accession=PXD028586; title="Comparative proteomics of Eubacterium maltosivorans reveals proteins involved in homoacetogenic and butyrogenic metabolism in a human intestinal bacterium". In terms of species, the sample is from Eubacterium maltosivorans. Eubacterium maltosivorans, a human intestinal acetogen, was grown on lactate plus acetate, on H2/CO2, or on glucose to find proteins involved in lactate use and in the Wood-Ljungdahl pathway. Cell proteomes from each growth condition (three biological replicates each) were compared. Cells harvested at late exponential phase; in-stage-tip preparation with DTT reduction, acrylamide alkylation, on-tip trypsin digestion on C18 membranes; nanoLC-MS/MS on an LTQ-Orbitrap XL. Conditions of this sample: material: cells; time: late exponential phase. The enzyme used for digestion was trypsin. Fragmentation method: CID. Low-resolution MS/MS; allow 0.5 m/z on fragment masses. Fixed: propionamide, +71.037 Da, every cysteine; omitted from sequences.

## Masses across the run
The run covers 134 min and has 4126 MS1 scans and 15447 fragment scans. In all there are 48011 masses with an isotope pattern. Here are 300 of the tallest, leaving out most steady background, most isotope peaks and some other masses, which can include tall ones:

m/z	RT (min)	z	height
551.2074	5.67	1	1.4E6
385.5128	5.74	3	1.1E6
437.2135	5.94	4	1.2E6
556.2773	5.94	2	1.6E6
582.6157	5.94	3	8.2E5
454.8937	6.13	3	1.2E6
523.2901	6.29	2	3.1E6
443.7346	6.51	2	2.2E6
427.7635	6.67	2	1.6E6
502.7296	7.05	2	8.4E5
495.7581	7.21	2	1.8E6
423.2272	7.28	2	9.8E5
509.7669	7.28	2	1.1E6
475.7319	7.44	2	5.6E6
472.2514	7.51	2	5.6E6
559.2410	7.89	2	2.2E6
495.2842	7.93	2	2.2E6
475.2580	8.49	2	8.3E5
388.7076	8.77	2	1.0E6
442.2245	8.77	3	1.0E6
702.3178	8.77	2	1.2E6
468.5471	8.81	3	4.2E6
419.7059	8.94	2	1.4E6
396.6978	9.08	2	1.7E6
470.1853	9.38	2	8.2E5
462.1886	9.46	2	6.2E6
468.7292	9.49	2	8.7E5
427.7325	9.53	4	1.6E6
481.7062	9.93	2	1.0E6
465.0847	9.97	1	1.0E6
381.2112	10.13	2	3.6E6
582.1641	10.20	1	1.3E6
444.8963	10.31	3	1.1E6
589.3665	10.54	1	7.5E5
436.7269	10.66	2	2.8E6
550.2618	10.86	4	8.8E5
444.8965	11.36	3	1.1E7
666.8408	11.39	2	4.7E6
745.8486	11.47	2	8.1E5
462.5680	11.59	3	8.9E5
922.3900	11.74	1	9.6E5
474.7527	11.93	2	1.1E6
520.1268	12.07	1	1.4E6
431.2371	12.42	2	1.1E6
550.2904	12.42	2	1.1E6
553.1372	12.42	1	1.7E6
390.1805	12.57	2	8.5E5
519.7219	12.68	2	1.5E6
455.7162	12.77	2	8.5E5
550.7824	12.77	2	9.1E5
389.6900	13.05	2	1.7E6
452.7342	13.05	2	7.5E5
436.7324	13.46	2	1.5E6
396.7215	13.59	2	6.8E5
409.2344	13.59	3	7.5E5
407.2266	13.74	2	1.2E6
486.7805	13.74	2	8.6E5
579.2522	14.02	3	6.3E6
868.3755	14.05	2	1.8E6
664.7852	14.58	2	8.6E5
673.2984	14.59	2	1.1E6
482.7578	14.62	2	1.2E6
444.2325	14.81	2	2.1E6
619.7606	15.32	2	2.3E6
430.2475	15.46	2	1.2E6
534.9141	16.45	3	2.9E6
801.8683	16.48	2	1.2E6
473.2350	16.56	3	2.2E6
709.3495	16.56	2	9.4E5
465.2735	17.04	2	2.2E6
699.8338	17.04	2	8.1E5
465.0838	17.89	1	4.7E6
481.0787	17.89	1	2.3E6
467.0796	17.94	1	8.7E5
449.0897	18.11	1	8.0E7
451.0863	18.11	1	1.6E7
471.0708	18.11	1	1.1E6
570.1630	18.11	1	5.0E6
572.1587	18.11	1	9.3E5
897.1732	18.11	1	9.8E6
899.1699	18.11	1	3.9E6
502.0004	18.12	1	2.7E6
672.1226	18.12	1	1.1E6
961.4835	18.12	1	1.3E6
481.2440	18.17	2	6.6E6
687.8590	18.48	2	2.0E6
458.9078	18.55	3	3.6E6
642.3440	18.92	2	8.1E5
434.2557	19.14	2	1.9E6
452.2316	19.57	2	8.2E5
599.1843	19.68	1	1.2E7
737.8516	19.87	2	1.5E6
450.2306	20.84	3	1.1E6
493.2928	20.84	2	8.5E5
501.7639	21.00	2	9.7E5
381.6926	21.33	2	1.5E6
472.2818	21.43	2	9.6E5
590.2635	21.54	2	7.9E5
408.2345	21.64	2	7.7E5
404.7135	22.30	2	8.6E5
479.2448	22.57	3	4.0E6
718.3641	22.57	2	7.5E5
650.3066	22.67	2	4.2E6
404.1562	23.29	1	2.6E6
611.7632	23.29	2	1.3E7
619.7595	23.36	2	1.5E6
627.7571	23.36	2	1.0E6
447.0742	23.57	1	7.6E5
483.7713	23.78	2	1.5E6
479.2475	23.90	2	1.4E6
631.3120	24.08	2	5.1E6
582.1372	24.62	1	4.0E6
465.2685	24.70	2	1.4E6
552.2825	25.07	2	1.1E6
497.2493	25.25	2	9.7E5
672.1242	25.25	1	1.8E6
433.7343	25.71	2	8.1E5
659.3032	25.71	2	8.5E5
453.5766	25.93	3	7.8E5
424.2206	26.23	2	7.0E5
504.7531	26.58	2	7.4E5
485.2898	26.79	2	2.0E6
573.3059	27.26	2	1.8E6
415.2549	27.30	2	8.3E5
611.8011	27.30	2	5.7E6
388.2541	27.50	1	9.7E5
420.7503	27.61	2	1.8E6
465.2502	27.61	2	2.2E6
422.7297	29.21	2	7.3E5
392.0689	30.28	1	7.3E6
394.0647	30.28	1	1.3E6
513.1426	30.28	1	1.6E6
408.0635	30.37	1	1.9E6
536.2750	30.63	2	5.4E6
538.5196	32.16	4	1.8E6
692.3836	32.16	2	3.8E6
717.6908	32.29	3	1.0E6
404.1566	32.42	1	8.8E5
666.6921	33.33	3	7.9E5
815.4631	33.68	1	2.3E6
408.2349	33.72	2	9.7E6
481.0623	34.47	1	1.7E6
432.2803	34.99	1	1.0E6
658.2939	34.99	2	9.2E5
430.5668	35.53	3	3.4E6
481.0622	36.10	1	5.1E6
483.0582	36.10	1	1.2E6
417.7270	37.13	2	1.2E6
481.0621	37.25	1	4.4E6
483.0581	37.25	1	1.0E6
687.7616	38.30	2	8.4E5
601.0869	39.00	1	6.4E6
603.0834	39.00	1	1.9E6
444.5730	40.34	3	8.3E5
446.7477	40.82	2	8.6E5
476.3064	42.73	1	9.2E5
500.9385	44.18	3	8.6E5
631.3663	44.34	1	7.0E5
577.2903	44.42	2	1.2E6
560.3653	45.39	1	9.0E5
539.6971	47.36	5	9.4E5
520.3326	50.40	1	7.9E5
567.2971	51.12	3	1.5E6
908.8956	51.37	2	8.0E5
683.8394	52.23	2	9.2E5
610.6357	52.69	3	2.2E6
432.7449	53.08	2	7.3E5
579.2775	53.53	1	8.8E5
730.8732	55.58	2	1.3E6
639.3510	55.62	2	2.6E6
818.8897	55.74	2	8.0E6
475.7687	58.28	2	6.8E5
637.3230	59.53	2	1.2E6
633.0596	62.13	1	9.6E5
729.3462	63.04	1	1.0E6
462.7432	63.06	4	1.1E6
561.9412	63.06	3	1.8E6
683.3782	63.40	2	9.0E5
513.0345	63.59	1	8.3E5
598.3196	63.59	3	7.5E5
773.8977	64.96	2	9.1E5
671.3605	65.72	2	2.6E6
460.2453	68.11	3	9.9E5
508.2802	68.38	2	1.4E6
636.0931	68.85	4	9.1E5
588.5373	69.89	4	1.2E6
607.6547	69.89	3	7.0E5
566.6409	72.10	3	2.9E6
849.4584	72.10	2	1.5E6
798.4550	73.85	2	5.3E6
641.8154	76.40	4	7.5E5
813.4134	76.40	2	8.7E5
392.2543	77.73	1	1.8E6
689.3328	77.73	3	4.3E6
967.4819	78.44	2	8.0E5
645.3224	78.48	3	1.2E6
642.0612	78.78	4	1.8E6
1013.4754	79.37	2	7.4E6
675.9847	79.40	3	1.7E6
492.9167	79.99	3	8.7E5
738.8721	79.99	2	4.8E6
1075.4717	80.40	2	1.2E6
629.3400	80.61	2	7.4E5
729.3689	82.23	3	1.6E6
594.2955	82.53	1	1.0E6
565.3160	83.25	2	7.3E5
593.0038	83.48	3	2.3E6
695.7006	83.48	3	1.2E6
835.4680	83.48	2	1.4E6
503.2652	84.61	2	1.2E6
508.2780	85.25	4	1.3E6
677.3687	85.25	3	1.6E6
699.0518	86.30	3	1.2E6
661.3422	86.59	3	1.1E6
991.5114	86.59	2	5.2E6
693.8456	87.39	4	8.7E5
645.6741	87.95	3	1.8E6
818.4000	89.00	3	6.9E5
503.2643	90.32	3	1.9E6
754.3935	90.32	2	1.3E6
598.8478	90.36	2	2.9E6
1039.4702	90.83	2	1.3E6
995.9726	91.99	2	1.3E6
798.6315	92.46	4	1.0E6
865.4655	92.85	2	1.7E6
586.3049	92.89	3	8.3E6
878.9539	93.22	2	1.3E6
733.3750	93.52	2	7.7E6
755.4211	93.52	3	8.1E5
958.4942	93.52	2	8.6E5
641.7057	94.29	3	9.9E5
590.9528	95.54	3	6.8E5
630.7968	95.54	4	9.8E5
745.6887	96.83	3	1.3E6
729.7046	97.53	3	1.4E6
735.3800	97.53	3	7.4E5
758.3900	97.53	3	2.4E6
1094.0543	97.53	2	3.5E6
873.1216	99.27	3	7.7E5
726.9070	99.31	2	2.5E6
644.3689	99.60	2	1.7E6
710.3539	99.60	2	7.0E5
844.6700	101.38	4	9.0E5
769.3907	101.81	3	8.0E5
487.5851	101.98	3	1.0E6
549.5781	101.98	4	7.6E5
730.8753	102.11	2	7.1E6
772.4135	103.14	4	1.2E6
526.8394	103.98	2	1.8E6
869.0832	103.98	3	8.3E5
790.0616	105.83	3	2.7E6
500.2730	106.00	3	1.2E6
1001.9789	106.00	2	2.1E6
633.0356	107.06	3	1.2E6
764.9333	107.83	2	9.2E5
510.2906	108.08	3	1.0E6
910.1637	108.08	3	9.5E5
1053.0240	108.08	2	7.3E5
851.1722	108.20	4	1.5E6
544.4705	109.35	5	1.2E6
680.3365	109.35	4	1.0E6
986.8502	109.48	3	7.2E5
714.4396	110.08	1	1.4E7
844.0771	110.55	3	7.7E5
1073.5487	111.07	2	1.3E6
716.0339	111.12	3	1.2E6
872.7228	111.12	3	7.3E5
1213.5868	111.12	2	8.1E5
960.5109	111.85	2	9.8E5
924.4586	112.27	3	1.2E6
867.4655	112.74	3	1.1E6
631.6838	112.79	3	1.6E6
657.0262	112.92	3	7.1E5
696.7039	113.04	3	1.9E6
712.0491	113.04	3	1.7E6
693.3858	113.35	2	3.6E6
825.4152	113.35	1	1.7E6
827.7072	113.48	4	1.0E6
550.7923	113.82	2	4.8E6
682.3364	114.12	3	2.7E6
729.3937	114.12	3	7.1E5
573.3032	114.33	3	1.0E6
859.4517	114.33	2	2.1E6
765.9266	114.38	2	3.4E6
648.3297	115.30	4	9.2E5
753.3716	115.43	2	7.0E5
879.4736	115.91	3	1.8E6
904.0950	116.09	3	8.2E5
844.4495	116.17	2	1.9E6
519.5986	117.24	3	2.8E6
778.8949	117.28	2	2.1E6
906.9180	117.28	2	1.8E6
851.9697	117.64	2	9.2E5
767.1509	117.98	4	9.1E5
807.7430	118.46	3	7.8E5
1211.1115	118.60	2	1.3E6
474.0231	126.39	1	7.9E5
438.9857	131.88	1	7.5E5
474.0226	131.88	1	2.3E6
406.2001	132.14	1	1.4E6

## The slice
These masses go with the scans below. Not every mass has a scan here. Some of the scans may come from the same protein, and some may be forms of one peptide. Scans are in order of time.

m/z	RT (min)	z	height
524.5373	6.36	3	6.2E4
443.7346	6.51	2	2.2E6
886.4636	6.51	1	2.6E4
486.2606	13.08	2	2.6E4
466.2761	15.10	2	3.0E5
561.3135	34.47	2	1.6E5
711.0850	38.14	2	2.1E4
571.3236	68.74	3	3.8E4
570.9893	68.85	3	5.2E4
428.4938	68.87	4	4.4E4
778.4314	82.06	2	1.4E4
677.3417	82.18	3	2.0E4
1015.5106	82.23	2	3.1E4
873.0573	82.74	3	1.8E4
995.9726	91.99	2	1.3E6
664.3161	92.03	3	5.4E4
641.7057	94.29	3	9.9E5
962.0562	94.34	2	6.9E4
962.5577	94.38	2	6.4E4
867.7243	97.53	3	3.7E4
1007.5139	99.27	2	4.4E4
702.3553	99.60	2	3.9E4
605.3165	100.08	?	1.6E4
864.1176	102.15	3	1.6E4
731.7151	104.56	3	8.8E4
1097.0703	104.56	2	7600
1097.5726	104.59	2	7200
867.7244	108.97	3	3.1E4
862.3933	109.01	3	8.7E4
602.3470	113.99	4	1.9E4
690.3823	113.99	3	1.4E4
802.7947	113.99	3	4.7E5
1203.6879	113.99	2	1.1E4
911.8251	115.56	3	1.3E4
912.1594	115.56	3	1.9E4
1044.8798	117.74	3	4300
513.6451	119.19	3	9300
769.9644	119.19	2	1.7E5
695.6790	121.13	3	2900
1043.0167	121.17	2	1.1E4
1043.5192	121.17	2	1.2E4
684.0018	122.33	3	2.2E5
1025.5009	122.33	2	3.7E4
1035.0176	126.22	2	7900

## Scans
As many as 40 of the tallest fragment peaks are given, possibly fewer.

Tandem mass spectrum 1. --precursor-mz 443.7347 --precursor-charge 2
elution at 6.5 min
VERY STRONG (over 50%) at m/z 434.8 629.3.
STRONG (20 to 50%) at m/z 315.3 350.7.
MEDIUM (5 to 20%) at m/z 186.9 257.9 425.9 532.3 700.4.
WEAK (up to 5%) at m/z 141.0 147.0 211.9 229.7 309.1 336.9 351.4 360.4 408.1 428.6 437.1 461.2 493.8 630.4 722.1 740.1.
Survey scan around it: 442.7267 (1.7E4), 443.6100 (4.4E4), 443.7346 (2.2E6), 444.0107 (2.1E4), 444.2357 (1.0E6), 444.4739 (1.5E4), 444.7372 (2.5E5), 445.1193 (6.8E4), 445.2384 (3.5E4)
Top hit: ADAPATNVK (99%)
Labelled peaks:
434.8 → p-H2O^2
629.3 → y6
350.7 → y7^2
315.3 → y6^2
700.4 → y7
257.9 → b3
532.3 → y5
425.9 → b5
186.9 → b2
722.1 → b8-H2O
461.2 → y4
336.9 → b4-H2O
630.4 → y6+i
147.0 → y1

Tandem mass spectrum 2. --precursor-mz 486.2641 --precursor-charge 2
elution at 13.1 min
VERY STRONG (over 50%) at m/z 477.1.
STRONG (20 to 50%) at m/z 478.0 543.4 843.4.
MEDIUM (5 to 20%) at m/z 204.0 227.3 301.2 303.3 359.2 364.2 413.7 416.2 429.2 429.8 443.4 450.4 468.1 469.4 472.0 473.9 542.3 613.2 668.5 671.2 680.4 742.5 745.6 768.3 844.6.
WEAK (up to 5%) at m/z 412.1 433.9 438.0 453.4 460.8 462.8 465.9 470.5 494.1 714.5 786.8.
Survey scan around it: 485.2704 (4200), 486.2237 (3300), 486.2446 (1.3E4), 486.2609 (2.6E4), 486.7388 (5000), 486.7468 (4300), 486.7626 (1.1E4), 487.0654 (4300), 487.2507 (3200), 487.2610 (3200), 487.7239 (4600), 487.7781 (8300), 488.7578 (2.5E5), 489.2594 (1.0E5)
Top hit: DAATALKPGQ (99%)
Labelled peaks:
477.1 → p-H2O^2
543.4 → b6
671.2 → b7
542.3 → y5
613.2 → y6
768.3 → b8
359.2 → b4
429.2 → y4
204.0 → y2
301.2 → y3
714.5 → y7

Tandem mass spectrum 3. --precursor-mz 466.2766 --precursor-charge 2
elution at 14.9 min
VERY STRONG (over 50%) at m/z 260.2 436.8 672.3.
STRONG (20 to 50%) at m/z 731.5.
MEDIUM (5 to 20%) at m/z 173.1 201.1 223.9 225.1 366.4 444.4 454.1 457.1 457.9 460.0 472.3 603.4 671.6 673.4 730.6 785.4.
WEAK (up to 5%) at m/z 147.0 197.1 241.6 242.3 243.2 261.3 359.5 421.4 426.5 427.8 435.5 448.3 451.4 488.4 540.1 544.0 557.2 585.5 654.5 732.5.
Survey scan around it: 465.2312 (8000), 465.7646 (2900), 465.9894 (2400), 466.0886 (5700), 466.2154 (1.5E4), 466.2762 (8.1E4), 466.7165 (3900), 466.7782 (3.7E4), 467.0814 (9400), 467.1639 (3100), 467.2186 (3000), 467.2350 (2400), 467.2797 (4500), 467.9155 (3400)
Top hit: TVKDIDLK (99%)
Labelled peaks:
672.3 → b6
260.2 → y2
731.5 → y6
457.1 → p-H2O^2
366.4 → y6^2
173.1 → a2
444.4 → b4
673.4 → b6+i
201.1 → b2
603.4 → y5
785.4 → b7
242.3 → y2-H2O
557.2 → b5
147.0 → y1
654.5 → b6-H2O
585.5 → y5-H2O
488.4 → y4
732.5 → y6+i

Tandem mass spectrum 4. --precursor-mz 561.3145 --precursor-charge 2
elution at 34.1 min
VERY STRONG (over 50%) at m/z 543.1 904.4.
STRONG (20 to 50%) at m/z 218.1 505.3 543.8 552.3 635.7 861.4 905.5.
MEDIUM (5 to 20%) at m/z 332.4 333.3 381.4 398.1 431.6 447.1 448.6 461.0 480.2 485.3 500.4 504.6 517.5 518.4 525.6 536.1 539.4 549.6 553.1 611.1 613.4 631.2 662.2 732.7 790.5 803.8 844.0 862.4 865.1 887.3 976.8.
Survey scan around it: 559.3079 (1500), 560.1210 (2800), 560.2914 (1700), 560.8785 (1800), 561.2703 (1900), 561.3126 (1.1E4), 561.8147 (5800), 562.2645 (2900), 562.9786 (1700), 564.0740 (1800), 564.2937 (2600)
Top hit: LFADTIKDAK (99%)
Labelled peaks:
904.4 → b8
861.4 → y8
552.3 → p-H2O^2
218.1 → y2
905.5 → b8+i
447.1 → b4
790.5 → y7
461.0 → y4
862.4 → y8+i
887.3 → b8-NH3

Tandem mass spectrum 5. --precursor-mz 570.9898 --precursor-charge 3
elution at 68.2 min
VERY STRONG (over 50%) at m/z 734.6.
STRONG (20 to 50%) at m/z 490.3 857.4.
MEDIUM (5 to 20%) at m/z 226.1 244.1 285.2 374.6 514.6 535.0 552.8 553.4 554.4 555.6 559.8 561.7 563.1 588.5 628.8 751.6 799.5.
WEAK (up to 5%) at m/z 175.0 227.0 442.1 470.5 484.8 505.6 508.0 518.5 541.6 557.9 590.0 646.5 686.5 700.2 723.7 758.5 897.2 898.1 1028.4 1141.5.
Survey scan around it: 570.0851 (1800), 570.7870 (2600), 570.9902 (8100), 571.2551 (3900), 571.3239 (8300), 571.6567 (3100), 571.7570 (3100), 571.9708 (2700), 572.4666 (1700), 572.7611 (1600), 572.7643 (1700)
Top hit: NEPDPKFSLLPVAKR (99%)
Labelled peaks:
734.6 → y13^2
490.3 → y13^3
553.4 → b5 or y5-NH3
285.2 → y2-H2O
244.1 → b2
628.8 → y11^2
226.1 → b2-H2O
175.0 → y1
1028.4 → b9
1141.5 → b10

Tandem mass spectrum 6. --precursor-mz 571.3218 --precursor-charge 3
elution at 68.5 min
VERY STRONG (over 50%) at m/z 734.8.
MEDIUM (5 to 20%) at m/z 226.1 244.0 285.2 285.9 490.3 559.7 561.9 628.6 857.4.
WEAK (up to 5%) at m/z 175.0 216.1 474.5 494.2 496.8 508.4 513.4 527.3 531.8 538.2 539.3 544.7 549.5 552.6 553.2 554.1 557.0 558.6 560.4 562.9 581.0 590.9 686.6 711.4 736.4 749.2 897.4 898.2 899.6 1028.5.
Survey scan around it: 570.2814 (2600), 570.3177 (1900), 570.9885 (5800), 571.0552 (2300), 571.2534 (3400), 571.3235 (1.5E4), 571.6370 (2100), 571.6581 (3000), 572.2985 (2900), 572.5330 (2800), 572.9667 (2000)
Top hit: NEPDPKFSLLPVAKR as its M+1 isotope (75%)
Labelled peaks:
734.8 → y13^2
628.6 → y11^2
490.3 → y13^3
244.0 → b2
226.1 → b2-H2O
285.2 → y2-H2O
216.1 → a2
553.2 → b5
175.0 → y1
1028.5 → b9

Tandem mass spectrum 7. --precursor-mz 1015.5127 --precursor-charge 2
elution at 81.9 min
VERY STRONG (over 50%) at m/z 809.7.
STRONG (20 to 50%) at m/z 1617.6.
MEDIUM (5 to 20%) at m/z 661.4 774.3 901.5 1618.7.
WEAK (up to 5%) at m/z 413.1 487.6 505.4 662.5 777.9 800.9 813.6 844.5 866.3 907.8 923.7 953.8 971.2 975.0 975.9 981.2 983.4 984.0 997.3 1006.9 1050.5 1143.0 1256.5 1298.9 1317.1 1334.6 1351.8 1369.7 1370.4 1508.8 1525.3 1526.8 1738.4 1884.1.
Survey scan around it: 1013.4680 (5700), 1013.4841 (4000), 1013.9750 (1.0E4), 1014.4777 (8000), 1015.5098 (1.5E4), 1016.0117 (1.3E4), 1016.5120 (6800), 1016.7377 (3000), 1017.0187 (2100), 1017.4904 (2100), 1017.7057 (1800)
Top hit: IDAIPADQM[+15.9949]GLDIGVETQK (99%)
Labelled peaks:
809.7 → y15^2
1617.6 → y15
1618.7 → y15+i
774.3 → y7
901.5 → y17^2
661.4 → y6
971.2 → b9
1369.7 → b13
1256.5 → b12
1334.6 → y12
505.4 → y4
413.1 → b4
662.5 → y6+i

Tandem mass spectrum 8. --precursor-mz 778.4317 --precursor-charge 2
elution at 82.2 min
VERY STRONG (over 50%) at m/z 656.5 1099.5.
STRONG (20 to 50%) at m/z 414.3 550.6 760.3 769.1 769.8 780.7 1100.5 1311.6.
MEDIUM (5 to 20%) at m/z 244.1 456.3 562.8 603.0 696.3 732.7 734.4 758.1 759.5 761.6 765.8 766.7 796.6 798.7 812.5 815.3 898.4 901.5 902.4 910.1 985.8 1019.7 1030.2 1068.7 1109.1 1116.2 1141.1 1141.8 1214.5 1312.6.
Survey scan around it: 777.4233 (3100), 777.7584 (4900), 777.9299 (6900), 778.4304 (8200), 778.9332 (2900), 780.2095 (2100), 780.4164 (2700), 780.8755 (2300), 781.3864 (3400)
Top hit: NEPDPKFSLLPVAK as its M+1 isotope (75%)
Labelled peaks:
656.5 → y12^2
1099.5 → y10
550.6 → y10^2
769.1 → p-H2O^2
1100.5 → y10+i
769.8 → p-NH3^2
1311.6 → y12
414.3 → y4
1141.8 → b10
1312.6 → y12+i
985.8 → y9-NH3
244.1 → b2
898.4 → b8-NH3
456.3 → b4

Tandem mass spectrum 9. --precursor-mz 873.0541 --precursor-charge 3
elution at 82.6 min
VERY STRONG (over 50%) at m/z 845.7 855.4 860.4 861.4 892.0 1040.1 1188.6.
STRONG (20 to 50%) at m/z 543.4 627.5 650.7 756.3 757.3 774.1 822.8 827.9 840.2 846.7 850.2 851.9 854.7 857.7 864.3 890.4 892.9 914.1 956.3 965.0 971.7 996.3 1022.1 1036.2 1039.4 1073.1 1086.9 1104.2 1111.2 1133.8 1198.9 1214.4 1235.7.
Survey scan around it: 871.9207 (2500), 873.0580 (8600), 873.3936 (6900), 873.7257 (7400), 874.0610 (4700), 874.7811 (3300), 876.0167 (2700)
Top hit: QLGFEDGM[+15.9949]SHISTGGGASLEFM[+15.9949]EGK (90%)
Labelled peaks:
1188.6 → y23^2
1086.9 → y21^2
1022.1 → y20^2
956.3 → y8
627.5 → y5
996.3 → b20^2
756.3 → y6
1214.4 → b11-NH3
774.1 → y22^3

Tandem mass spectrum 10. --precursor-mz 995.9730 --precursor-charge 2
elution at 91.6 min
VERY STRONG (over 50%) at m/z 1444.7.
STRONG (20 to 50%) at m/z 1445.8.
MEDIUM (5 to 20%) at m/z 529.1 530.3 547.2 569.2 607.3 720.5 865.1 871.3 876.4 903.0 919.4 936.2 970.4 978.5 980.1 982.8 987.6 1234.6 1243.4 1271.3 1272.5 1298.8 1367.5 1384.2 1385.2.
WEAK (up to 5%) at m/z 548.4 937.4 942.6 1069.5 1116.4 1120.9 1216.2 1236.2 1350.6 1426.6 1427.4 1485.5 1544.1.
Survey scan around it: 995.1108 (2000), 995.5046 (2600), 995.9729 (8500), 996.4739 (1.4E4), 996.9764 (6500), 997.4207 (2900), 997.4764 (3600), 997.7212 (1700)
Top hit: ADFNVPLNEDGVITDDTR (99%)
Labelled peaks:
1444.7 → y13
1445.8 → y13+i
547.2 → b5
720.5 → y6
876.4 → y8
1271.3 → b12
529.1 → b5-H2O
607.3 → y5
1234.6 → y11
1272.5 → b12+i
903.0 → y16^2
871.3 → b8
1485.5 → b14
548.4 → b5+i
1426.6 → y13-H2O

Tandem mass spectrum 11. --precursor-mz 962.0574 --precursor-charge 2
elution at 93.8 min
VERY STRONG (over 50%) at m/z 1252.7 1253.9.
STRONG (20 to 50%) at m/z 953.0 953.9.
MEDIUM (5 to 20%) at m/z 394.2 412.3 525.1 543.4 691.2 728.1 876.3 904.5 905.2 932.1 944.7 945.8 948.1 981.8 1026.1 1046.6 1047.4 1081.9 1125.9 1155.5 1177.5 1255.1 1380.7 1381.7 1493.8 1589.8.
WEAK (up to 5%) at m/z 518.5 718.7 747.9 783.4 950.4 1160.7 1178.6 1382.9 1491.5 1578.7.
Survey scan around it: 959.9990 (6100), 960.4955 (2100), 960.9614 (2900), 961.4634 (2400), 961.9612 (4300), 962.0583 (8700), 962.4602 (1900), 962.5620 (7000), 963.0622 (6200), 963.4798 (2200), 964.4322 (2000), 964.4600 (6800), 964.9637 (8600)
Against scan 2, the neutral mass is about 951.59 Da heavier. Shared peaks include scan 2's b6. Moved by the same mass: that scan's y2 to 1155.5 (y10 here), y3 to 1252.7 (y11 here), y4 to 1380.7 (y12 here), y5 to 1493.8 (y13 here).
Top hit: DAATALKPGQILLLQNTR (90%)
Labelled peaks:
1252.7 → y11
1253.9 → y11+i
953.9 → p-NH3^2
953.0 → p-H2O^2
1380.7 → y12
691.2 → y12^2
904.5 → y17^2
412.3 → b5-H2O
1381.7 → y12+i
1155.5 → y10
543.4 → b6
525.1 → b6-H2O
1493.8 → y13

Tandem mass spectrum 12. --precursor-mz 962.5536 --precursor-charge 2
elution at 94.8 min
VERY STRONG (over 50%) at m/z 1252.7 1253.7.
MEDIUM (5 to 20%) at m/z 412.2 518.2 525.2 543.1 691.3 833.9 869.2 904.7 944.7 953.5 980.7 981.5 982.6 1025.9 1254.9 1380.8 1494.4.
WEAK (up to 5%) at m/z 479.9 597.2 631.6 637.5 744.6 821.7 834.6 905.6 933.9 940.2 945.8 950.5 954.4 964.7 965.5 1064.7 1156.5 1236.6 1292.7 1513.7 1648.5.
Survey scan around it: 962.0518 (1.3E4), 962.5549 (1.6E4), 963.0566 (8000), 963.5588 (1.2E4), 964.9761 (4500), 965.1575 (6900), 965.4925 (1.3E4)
Top hit: DAATALKPGQILLLQNTR as its M+1 isotope (80%); alternatively DAATALKPGQ[+0.9840]ILLLQNTR (5%)
Labelled peaks (top candidate):
1252.7 → y11
1253.7 → y11+i
904.7 → y17^2
1380.8 → y12
691.3 → y12^2
525.2 → b6-H2O
412.2 → b5-H2O
869.2 → y16^2
833.9 → y15^2
543.1 → b6
518.2 → y4
1292.7 → b13

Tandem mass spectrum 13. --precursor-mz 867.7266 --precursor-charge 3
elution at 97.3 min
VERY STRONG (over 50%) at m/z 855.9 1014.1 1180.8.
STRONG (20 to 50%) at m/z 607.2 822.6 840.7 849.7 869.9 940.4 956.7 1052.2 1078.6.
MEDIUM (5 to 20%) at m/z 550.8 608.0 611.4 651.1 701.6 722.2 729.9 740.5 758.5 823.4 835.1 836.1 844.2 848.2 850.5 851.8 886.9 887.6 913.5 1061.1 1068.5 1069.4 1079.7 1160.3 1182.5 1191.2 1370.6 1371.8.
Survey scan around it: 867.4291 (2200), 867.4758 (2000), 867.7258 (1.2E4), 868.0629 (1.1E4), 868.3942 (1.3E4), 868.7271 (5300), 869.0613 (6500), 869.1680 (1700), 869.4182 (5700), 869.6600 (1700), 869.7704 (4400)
Compared with scan 9, this peptide measures about 15.98 Da lighter. Shifted by that mass, divided by the ion's charge: scan 9's y5 to 611.4, y6 to 740.5, y8 to 940.4, y20^2 to 1014.1, y21^2 to 1078.6.
Top hit: QLGFEDGM[+15.9949]SHISTGGGASLEFMEGK (90%)
Labelled peaks:
1180.8 → y23^2
1014.1 → y20^2
1078.6 → y21^2
940.4 → y8
956.7 → y19^2
822.6 → b17-H2O^2
740.5 → y6
1069.4 → b21^2 or y21-H2O^2
1182.5 → y12
1068.5 → y10
758.5 → b15-H2O^2
722.2 → y6-H2O
611.4 → y5
1370.6 → y14
729.9 → b14-H2O^2

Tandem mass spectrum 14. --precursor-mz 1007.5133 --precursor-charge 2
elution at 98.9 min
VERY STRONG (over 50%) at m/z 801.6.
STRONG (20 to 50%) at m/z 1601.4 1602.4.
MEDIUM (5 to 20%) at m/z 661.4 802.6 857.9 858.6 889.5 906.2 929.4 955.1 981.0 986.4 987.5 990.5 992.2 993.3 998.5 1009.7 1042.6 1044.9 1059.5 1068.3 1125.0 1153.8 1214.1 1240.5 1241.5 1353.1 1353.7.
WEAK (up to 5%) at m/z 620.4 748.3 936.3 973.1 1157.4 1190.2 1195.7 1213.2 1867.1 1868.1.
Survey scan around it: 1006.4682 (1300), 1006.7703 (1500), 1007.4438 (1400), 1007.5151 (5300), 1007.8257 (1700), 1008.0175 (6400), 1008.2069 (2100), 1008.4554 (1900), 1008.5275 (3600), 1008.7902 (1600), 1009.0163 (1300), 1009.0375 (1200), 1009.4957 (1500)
Relative to scan 7, this peptide measures about 16.00 Da lighter. Recurring here: that scan's y6. Moved by the same mass, divided by the ion's charge: scan 7's b12 to 1240.5, b13 to 1353.7, y15 to 1601.4, y15^2 to 801.6.
Top hit: IDAIPADQMGLDIGVETQK (90%)
Labelled peaks:
801.6 → y15^2
1601.4 → y15
1059.5 → y10
1353.7 → b13
857.9 → y16^2
661.4 → y6
889.5 → y8
998.5 → p-H2O^2
1240.5 → b12
1042.6 → y10-NH3

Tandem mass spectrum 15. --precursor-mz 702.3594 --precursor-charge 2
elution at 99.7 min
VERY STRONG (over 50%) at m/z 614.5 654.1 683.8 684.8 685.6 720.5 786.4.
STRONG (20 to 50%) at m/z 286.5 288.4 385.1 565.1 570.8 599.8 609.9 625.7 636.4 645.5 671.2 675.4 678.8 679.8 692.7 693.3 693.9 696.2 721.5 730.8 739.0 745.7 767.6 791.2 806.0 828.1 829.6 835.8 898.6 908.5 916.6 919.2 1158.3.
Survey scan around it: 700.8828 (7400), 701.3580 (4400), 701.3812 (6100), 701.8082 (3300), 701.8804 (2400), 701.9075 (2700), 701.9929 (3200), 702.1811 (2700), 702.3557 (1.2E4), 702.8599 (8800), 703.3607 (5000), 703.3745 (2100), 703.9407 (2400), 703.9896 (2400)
Top hit: ELDFIGGALEDPK (25%)
Labelled peaks:
786.4 → y8
675.4 → b6
693.3 → p-H2O^2
916.6 → b9

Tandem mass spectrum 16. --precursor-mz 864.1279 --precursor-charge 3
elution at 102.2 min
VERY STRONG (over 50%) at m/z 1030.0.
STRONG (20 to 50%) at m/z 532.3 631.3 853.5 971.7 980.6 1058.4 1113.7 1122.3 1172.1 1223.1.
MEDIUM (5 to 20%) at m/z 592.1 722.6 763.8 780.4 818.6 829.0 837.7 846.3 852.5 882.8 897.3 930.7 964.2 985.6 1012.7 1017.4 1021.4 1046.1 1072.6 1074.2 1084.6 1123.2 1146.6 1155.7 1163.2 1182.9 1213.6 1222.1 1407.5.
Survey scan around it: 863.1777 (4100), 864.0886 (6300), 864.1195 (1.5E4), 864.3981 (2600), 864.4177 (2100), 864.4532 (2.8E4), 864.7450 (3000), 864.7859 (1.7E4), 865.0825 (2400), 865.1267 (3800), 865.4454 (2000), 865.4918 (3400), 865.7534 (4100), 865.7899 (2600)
Top hit: RLSEVLGTEVVFNDDGEVVGQVTK (90%)
Labelled peaks:
1030.0 → b19^2
980.6 → b18^2
1172.1 → b22^2
971.7 → b18-H2O^2
1113.7 → b21-H2O^2
532.3 → y5
1058.4 → b20^2
631.3 → y12^2 or y6
1084.6 → b10
1163.2 → b22-H2O^2
829.0 → b15-H2O^2
1146.6 → y11
1213.6 → b23-H2O^2
985.6 → b9
780.4 → b14^2
1155.7 → a11

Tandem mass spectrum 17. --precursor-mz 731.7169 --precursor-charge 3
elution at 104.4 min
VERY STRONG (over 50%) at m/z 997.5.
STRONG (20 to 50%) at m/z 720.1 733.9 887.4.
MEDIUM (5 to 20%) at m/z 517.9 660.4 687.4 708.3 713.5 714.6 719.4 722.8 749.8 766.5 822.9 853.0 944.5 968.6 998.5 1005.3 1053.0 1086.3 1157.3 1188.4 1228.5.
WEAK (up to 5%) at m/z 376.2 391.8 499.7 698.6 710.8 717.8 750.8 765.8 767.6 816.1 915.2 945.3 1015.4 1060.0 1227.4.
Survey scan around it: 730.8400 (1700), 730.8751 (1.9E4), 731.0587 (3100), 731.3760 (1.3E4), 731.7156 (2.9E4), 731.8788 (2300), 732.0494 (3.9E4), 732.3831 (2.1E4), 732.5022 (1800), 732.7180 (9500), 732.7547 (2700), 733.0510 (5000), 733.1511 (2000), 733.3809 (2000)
Top hit: AQGYEIGTSLLEEDKIDLAK (90%)
Labelled peaks:
997.5 → y18^2
887.4 → y16^2
719.4 → b7
766.5 → y14^2
1053.0 → y19-NH3^2 or y19-H2O^2
822.9 → y15^2

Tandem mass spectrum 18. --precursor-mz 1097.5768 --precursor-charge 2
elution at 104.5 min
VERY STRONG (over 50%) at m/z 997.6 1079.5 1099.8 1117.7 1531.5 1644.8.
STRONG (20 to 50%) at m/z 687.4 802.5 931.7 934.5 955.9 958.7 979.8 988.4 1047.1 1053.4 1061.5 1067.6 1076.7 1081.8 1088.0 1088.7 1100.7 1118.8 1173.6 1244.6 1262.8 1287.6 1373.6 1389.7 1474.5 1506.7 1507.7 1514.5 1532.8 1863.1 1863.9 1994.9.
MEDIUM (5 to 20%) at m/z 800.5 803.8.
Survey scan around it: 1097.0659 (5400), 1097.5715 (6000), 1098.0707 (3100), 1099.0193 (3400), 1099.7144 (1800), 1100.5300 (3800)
Top hit: AQGYEIGTSLLEEDKIDLAK as its M+1 isotope (99%)
Labelled peaks:
1531.5 → y14
1644.8 → y15
997.6 → y18^2
802.5 → y7
687.4 → y6
1474.5 → y13
1373.6 → y12
988.4 → b18^2 or y18-H2O^2
1061.5 → y19^2
1173.6 → y10
1506.7 → b14
1507.7 → b14+i
1088.0 → p-H2O^2
1244.6 → b12-H2O
931.7 → y8 or b17^2

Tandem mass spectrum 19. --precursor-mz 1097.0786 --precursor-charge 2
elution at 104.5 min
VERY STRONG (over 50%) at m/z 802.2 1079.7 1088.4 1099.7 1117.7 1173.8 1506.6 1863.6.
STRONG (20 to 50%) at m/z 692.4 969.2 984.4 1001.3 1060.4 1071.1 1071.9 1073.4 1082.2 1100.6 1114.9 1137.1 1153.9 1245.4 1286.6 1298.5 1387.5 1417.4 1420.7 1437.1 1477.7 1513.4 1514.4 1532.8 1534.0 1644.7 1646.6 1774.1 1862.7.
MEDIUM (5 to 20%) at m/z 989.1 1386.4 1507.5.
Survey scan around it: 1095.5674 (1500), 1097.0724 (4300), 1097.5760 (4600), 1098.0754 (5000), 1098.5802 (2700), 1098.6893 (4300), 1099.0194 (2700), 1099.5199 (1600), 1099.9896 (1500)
Top hit: AQGYEIGTSLLEEDKIDLAK (90%)
Labelled peaks:
1173.8 → y10
1088.4 → p-H2O^2
802.2 → y7 or b8-H2O
1506.6 → b14
1774.1 → y16
1862.7 → b17
1060.4 → y9
1245.4 → b12-NH3
969.2 → y17^2
1644.7 → y15
1286.6 → y11
1507.5 → b14+i

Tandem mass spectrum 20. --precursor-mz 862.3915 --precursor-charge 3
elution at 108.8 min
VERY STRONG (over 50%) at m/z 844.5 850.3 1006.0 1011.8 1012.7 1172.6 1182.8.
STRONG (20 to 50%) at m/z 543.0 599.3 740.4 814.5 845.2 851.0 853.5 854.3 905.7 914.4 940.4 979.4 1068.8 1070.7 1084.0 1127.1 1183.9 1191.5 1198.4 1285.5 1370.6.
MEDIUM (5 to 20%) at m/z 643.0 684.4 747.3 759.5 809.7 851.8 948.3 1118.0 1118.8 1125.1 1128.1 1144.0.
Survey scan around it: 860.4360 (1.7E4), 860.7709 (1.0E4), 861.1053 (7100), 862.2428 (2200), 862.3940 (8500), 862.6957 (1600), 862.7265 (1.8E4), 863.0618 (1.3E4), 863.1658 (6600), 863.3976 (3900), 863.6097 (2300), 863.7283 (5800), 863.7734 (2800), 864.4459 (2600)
Against scan 13, the neutral mass is about 16.01 Da lighter. The peaks in common include that scan's y6, y8 and y14. Shifted by that mass, divided by the ion's charge: scan 13's y20^2 to 1006.0, y21^2 to 1070.7, y23^2 to 1172.6.
Top hit: QLGFEDGMSHISTGGGASLEFMEGK (99%)
Labelled peaks:
1172.6 → y23^2
1011.8 → y9
1182.8 → y12 or b23-H2O^2
1006.0 → y20^2
940.4 → y8
1370.6 → y14
853.5 → y7
1070.7 → y21^2
1191.5 → b23^2
740.4 → y6
854.3 → y7+i
1127.1 → b22^2
948.3 → y19^2 or b9-NH3
1118.0 → b22-H2O^2
759.5 → b15^2
747.3 → b7
1144.0 → y22^2

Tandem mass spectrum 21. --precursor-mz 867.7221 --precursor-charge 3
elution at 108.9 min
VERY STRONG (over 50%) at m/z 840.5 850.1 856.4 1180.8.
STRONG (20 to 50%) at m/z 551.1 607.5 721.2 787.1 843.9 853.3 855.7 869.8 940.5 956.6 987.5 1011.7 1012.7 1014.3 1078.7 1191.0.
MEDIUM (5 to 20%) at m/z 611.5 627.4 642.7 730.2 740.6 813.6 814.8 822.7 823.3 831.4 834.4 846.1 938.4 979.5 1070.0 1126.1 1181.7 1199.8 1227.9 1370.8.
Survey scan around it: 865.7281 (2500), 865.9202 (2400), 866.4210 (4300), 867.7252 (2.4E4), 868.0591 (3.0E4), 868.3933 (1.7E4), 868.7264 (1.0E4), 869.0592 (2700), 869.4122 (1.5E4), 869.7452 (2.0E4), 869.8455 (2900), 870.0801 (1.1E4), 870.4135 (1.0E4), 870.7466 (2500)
The same precursor as scan 13, but 12 min later. The peaks in common include that scan's y5, y6, y8, y14, y19^2, y20^2, y21^2 and y23^2.
Top hit: QLGFEDGM[+15.9949]SHISTGGGASLEFMEGK (95%)
Labelled peaks:
1180.8 → y23^2
1011.7 → y9
1078.7 → y21^2
956.6 → y19^2
940.5 → y8
1014.3 → y20^2
787.1 → b16-H2O^2
1012.7 → y9+i
853.3 → y7
1370.8 → y14
822.7 → b17-H2O^2
831.4 → b17^2
1126.1 → b22-H2O^2
642.7 → y13^2
611.5 → y5
1199.8 → b23^2
740.6 → y6

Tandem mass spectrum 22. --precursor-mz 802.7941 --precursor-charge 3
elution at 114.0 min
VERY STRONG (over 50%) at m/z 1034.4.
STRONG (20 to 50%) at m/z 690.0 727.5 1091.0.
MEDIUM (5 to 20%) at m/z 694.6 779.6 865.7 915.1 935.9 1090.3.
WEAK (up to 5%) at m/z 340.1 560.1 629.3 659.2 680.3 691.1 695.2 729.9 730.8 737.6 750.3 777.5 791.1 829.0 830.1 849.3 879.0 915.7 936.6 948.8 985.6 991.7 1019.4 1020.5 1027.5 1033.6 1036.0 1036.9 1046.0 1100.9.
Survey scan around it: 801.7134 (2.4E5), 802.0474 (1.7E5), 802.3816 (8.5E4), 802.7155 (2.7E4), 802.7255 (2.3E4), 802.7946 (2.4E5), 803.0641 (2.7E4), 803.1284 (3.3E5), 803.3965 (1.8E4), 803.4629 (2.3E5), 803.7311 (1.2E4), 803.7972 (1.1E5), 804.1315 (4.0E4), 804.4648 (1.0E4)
Top hit: LLLPVDVVVAPEFKADAPATNVK (90%)
Labelled peaks:
1034.4 → y20^2
727.5 → y21^3
690.0 → y20^3
1091.0 → y21^2
779.6 → y15^2
694.6 → y13^2
935.9 → y18^2
829.0 → y16^2
340.1 → b3
729.9 → y14^2

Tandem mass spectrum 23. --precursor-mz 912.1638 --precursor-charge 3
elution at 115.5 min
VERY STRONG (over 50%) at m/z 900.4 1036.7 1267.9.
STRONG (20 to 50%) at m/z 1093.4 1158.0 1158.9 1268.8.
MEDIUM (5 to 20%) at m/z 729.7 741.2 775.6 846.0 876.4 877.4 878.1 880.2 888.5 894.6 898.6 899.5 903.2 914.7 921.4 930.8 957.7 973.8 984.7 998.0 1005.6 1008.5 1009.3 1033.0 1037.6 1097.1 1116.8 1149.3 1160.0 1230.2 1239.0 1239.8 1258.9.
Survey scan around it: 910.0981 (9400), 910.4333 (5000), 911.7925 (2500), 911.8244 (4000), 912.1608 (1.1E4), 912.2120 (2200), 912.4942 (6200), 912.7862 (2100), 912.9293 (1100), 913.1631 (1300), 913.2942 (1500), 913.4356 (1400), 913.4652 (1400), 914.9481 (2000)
Top hit: AQGYEIGTSLLEEDKIDLAKDLLAK as its M+1 isotope (90%)
Labelled peaks:
1267.9 → y23^2
1036.7 → y19^2
1158.0 → y21^2
1093.4 → y20^2
1239.0 → y22^2
888.5 → y24^3
1008.5 → y18^2
1258.9 → b23^2 or y23-H2O^2
957.7 → y17^2

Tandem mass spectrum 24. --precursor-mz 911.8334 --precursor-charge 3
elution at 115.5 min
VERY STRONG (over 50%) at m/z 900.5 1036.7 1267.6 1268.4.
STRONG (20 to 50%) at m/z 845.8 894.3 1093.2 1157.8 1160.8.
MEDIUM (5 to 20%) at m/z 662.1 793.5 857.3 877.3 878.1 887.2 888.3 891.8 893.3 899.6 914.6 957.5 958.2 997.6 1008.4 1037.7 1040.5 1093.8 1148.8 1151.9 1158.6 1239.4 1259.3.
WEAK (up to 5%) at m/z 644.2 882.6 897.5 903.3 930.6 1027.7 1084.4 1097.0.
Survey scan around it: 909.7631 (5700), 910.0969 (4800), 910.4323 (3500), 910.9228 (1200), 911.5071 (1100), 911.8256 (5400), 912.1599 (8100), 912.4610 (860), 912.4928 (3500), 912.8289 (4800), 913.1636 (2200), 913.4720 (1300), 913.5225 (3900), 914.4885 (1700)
Against scan 17, the neutral mass is about 540.35 Da heavier. Shifted by that mass, divided by the ion's charge: scan 17's y14^2 to 1036.7 (y19^2 here), y15^2 to 1093.2 (y20^2 here), y16^2 to 1157.8 (y21^2 here), y18^2 to 1267.6 (y23^2 here).
Top hit: AQGYEIGTSLLEEDKIDLAKDLLAK (90%)
Labelled peaks:
1036.7 → y19^2
1267.6 → y23^2
1157.8 → y21^2
1093.2 → y20^2
845.8 → y23^3
1239.4 → y22^2
1008.4 → y18^2
1148.8 → y21-H2O^2
857.3 → y15^2 or b24-H2O^3
888.3 → y24^3
662.1 → b6
957.5 → y17^2
644.2 → b6-H2O

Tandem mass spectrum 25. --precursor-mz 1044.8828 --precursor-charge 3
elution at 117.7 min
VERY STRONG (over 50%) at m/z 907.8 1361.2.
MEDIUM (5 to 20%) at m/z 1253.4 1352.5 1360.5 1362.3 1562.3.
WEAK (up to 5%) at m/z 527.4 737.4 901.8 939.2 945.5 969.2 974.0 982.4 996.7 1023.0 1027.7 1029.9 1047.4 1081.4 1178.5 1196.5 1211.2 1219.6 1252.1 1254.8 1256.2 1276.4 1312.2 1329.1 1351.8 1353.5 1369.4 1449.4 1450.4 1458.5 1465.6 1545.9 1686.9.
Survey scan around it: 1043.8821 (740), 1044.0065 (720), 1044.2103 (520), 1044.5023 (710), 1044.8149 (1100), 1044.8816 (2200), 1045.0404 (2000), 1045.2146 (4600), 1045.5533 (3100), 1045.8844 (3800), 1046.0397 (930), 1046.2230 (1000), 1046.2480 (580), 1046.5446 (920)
Top hit: IDAIPADQM[+15.9949]GLDIGVETQKLFADTIKDAK (90%)
Labelled peaks:
1361.2 → y25^2
907.8 → y25^3
1352.5 → b13-NH3 or y25-NH3^2
1458.5 → b27^2
1312.2 → y24^2
945.5 → y26^3
1081.4 → y20^2
1219.6 → y22^2

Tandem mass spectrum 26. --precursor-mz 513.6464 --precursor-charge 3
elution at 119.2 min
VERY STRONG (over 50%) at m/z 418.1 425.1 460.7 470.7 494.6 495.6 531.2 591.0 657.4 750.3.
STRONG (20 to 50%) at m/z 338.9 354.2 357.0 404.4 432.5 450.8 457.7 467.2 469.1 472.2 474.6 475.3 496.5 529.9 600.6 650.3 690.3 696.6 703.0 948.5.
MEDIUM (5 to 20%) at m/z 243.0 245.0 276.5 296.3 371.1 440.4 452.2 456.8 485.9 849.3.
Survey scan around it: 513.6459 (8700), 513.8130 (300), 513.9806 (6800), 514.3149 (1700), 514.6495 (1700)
Compared with scan 22, the neutral mass is about 867.44 Da lighter. Shifted by that mass, divided by the ion's charge: that scan's y14^2 to 296.3 (y5^2 here), y20^2 to 600.6 (y11^2 here), y21^2 to 657.4 (y12^2 here).
Top hit: LLLPVDVVVAPEFK (90%)
Labelled peaks:
591.0 → y5
657.4 → y12^2
750.3 → b7
425.1 → b8^2
600.6 → y11^2
690.3 → y6
475.3 → b9^2
948.5 → b9
296.3 → y5^2
849.3 → b8

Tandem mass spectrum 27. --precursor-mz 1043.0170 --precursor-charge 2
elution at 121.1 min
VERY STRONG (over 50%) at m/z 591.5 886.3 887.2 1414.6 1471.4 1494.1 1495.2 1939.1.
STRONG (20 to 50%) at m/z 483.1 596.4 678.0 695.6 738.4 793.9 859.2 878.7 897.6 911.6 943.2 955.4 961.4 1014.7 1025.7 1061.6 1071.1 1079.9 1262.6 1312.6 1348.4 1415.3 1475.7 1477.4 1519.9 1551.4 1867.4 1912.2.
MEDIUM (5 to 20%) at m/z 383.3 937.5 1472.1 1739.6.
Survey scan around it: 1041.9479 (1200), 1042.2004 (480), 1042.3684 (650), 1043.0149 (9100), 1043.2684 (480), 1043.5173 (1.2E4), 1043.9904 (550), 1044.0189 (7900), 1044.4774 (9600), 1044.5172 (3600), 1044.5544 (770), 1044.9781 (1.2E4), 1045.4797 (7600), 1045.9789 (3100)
Top hit: TVIWNGPM[+15.9949]GVFEFPEFAK (99%)
Labelled peaks:
886.3 → y15^2
1471.4 → y13
1414.6 → y12
591.5 → y5
1939.1 → b17
943.2 → y16^2
897.6 → b8-H2O
1014.7 → y8
793.9 → y14^2
955.4 → b9-NH3
596.4 → b5-H2O
738.4 → y6

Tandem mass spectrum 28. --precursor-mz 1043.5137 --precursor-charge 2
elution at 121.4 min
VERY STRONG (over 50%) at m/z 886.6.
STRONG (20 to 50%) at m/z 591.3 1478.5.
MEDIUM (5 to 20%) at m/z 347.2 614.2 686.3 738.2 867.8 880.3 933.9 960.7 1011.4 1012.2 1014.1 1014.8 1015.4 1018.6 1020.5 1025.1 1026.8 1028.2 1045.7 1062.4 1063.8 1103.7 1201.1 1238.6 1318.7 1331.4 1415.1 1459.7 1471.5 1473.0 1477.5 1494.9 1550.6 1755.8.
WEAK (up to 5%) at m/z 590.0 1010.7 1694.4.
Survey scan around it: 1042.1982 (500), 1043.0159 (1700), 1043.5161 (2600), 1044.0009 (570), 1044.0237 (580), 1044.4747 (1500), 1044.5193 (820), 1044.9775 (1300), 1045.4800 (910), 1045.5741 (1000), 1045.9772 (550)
Top hit: TVIWNGPM[+15.9949]GVFEFPEFAK as its M+1 isotope (85%)
Labelled peaks:
886.6 → y15^2
591.3 → y5
1494.9 → b13
1471.5 → y13
738.2 → y6
933.9 → y16-H2O^2
347.2 → y3-H2O
1477.5 → b13-NH3
614.2 → b5

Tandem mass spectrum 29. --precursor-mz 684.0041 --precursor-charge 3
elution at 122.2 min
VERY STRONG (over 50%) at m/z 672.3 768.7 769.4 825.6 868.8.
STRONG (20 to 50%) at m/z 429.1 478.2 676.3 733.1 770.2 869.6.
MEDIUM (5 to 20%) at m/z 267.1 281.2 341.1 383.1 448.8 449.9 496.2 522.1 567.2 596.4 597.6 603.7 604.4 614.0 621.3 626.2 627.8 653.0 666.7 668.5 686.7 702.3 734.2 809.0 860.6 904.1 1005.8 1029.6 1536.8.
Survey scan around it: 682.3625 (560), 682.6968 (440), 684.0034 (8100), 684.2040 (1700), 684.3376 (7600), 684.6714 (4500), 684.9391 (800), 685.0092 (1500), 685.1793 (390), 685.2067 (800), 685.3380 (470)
Top hit: ELASLADVFVEDAFGSSHR (90%)
Labelled peaks:
768.7 → y14^2
825.6 → y15^2
868.8 → y16^2
733.1 → y13^2
383.1 → b4-H2O
626.2 → y11^2
567.2 → b6-H2O
603.7 → y17^3
496.2 → b5-H2O
1536.8 → y14
666.7 → y12-H2O^2

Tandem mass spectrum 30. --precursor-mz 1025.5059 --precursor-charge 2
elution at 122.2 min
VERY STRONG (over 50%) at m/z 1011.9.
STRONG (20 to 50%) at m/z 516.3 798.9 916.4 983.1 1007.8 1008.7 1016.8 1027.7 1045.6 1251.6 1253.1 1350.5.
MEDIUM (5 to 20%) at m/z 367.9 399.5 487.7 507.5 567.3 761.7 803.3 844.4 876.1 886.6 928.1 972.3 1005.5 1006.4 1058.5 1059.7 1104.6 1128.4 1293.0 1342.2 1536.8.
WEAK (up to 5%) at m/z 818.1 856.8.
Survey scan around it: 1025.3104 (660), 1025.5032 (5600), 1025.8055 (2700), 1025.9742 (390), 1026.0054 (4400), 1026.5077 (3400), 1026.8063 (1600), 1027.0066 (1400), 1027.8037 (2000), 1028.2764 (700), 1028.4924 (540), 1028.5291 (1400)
Top hit: ELASLADVFVEDAFGSSHR (90%)
Labelled peaks:
1016.8 → p-H2O^2
1350.5 → y12
1251.6 → y11
1027.7 → b10-H2O
1045.6 → b10
1005.5 → y9
1104.6 → y10
567.3 → b6-H2O
1006.4 → y9+i
399.5 → y3

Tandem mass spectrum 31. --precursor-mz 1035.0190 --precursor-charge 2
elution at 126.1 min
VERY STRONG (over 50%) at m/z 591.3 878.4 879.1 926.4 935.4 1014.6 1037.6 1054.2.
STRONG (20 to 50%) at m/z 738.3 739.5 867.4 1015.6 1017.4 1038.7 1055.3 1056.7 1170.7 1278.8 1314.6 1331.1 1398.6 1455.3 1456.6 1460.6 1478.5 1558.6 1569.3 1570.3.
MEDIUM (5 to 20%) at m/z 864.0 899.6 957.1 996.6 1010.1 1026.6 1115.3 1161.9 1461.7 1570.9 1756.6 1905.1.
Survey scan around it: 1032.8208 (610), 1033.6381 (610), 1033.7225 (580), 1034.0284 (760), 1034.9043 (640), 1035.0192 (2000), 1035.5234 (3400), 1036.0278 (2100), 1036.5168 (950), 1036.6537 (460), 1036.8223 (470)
Against scan 27, this peptide measures about 16.00 Da lighter. Shared peaks include scan 27's y5, y6 and y8. Shifted by that mass, divided by the ion's charge: that scan's y12 to 1398.6, y15^2 to 878.4, y16^2 to 935.4.
Top hit: TVIWNGPMGVFEFPEFAK (99%)
Labelled peaks:
1014.6 → y8
935.4 → y16^2
591.3 → y5
878.4 → y15^2
1398.6 → y12
1170.7 → y10
1314.6 → b12-NH3
1478.5 → b13
867.4 → y7
1015.6 → y8+i
738.3 → y6
1460.6 → b13-H2O
1558.6 → b14-NH3
1905.1 → b17-H2O
899.6 → b8

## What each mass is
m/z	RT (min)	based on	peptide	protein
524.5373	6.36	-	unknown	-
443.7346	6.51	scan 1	ADAPATNVK	pgk
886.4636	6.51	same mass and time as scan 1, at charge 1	ADAPATNVK	pgk
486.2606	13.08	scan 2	DAATALKPGQ	pgk
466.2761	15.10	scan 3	TVKDIDLK	pgk
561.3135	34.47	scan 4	LFADTIKDAK	pgk
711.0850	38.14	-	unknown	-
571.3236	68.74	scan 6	NEPDPKFSLLPVAKR as its M+1 isotope (uncertain)	pgk, if the peptide is right
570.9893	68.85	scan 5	NEPDPKFSLLPVAKR	pgk
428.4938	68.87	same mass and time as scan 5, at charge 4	NEPDPKFSLLPVAKR	pgk
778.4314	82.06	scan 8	NEPDPKFSLLPVAK as its M+1 isotope (uncertain)	pgk, if the peptide is right
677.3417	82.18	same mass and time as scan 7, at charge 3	IDAIPADQM[+15.9949]GLDIGVETQK	pgk
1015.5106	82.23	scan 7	IDAIPADQM[+15.9949]GLDIGVETQK	pgk
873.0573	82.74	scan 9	QLGFEDGM[+15.9949]SHISTGGGASLEFM[+15.9949]EGK	pgk
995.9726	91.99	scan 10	ADFNVPLNEDGVITDDTR	pgk
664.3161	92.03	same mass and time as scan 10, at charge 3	ADFNVPLNEDGVITDDTR	pgk
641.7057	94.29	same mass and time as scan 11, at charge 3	DAATALKPGQILLLQNTR	pgk
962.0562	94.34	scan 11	DAATALKPGQILLLQNTR	pgk
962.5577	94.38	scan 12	DAATALKPGQILLLQNTR as its M+1 isotope (modification uncertain)	pgk
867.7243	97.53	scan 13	QLGFEDGM[+15.9949]SHISTGGGASLEFMEGK	pgk
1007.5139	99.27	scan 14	IDAIPADQMGLDIGVETQK	pgk
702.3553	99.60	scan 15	ELDFIGGALEDPK (only a guess)	pgk, if the peptide is right
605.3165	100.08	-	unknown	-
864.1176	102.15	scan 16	RLSEVLGTEVVFNDDGEVVGQVTK	pgk
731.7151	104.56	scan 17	AQGYEIGTSLLEEDKIDLAK	pgk
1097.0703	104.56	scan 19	AQGYEIGTSLLEEDKIDLAK	pgk
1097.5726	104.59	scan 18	AQGYEIGTSLLEEDKIDLAK as its M+1 isotope	pgk
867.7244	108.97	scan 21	QLGFEDGM[+15.9949]SHISTGGGASLEFMEGK	pgk
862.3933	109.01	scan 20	QLGFEDGMSHISTGGGASLEFMEGK	pgk
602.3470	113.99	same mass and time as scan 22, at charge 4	LLLPVDVVVAPEFKADAPATNVK	pgk
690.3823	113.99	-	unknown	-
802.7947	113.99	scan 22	LLLPVDVVVAPEFKADAPATNVK	pgk
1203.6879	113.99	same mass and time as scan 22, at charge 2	LLLPVDVVVAPEFKADAPATNVK	pgk
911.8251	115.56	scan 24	AQGYEIGTSLLEEDKIDLAKDLLAK	pgk
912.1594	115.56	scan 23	AQGYEIGTSLLEEDKIDLAKDLLAK as its M+1 isotope	pgk
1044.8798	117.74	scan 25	IDAIPADQM[+15.9949]GLDIGVETQKLFADTIKDAK	pgk
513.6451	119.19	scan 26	LLLPVDVVVAPEFK	pgk
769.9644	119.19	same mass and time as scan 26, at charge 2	LLLPVDVVVAPEFK	pgk
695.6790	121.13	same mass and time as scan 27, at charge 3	TVIWNGPM[+15.9949]GVFEFPEFAK	pgk
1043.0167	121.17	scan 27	TVIWNGPM[+15.9949]GVFEFPEFAK	pgk
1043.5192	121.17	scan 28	TVIWNGPM[+15.9949]GVFEFPEFAK as its M+1 isotope	pgk
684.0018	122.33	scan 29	ELASLADVFVEDAFGSSHR	pgk
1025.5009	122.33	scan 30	ELASLADVFVEDAFGSSHR	pgk
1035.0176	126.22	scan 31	TVIWNGPMGVFEFPEFAK	pgk

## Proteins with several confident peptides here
- Scans 1, 2, 3, 4, 5, 7, 9, 10, 11, 12, 13, 14, 16, 17, 18, 19, 20, 21, 22, 23, 24, 25, 26, 27, 28, 29, 30 and 31: 17 peptides of Phosphoglycerate kinase (pgk, A0A4V1GMC8). These scans cover residues 4-11, 19-36, 65-120, 135-153, 230-254, 262-331 and 360-384 of its 395 residues. Scans 6, 8 and 15 may belong here too.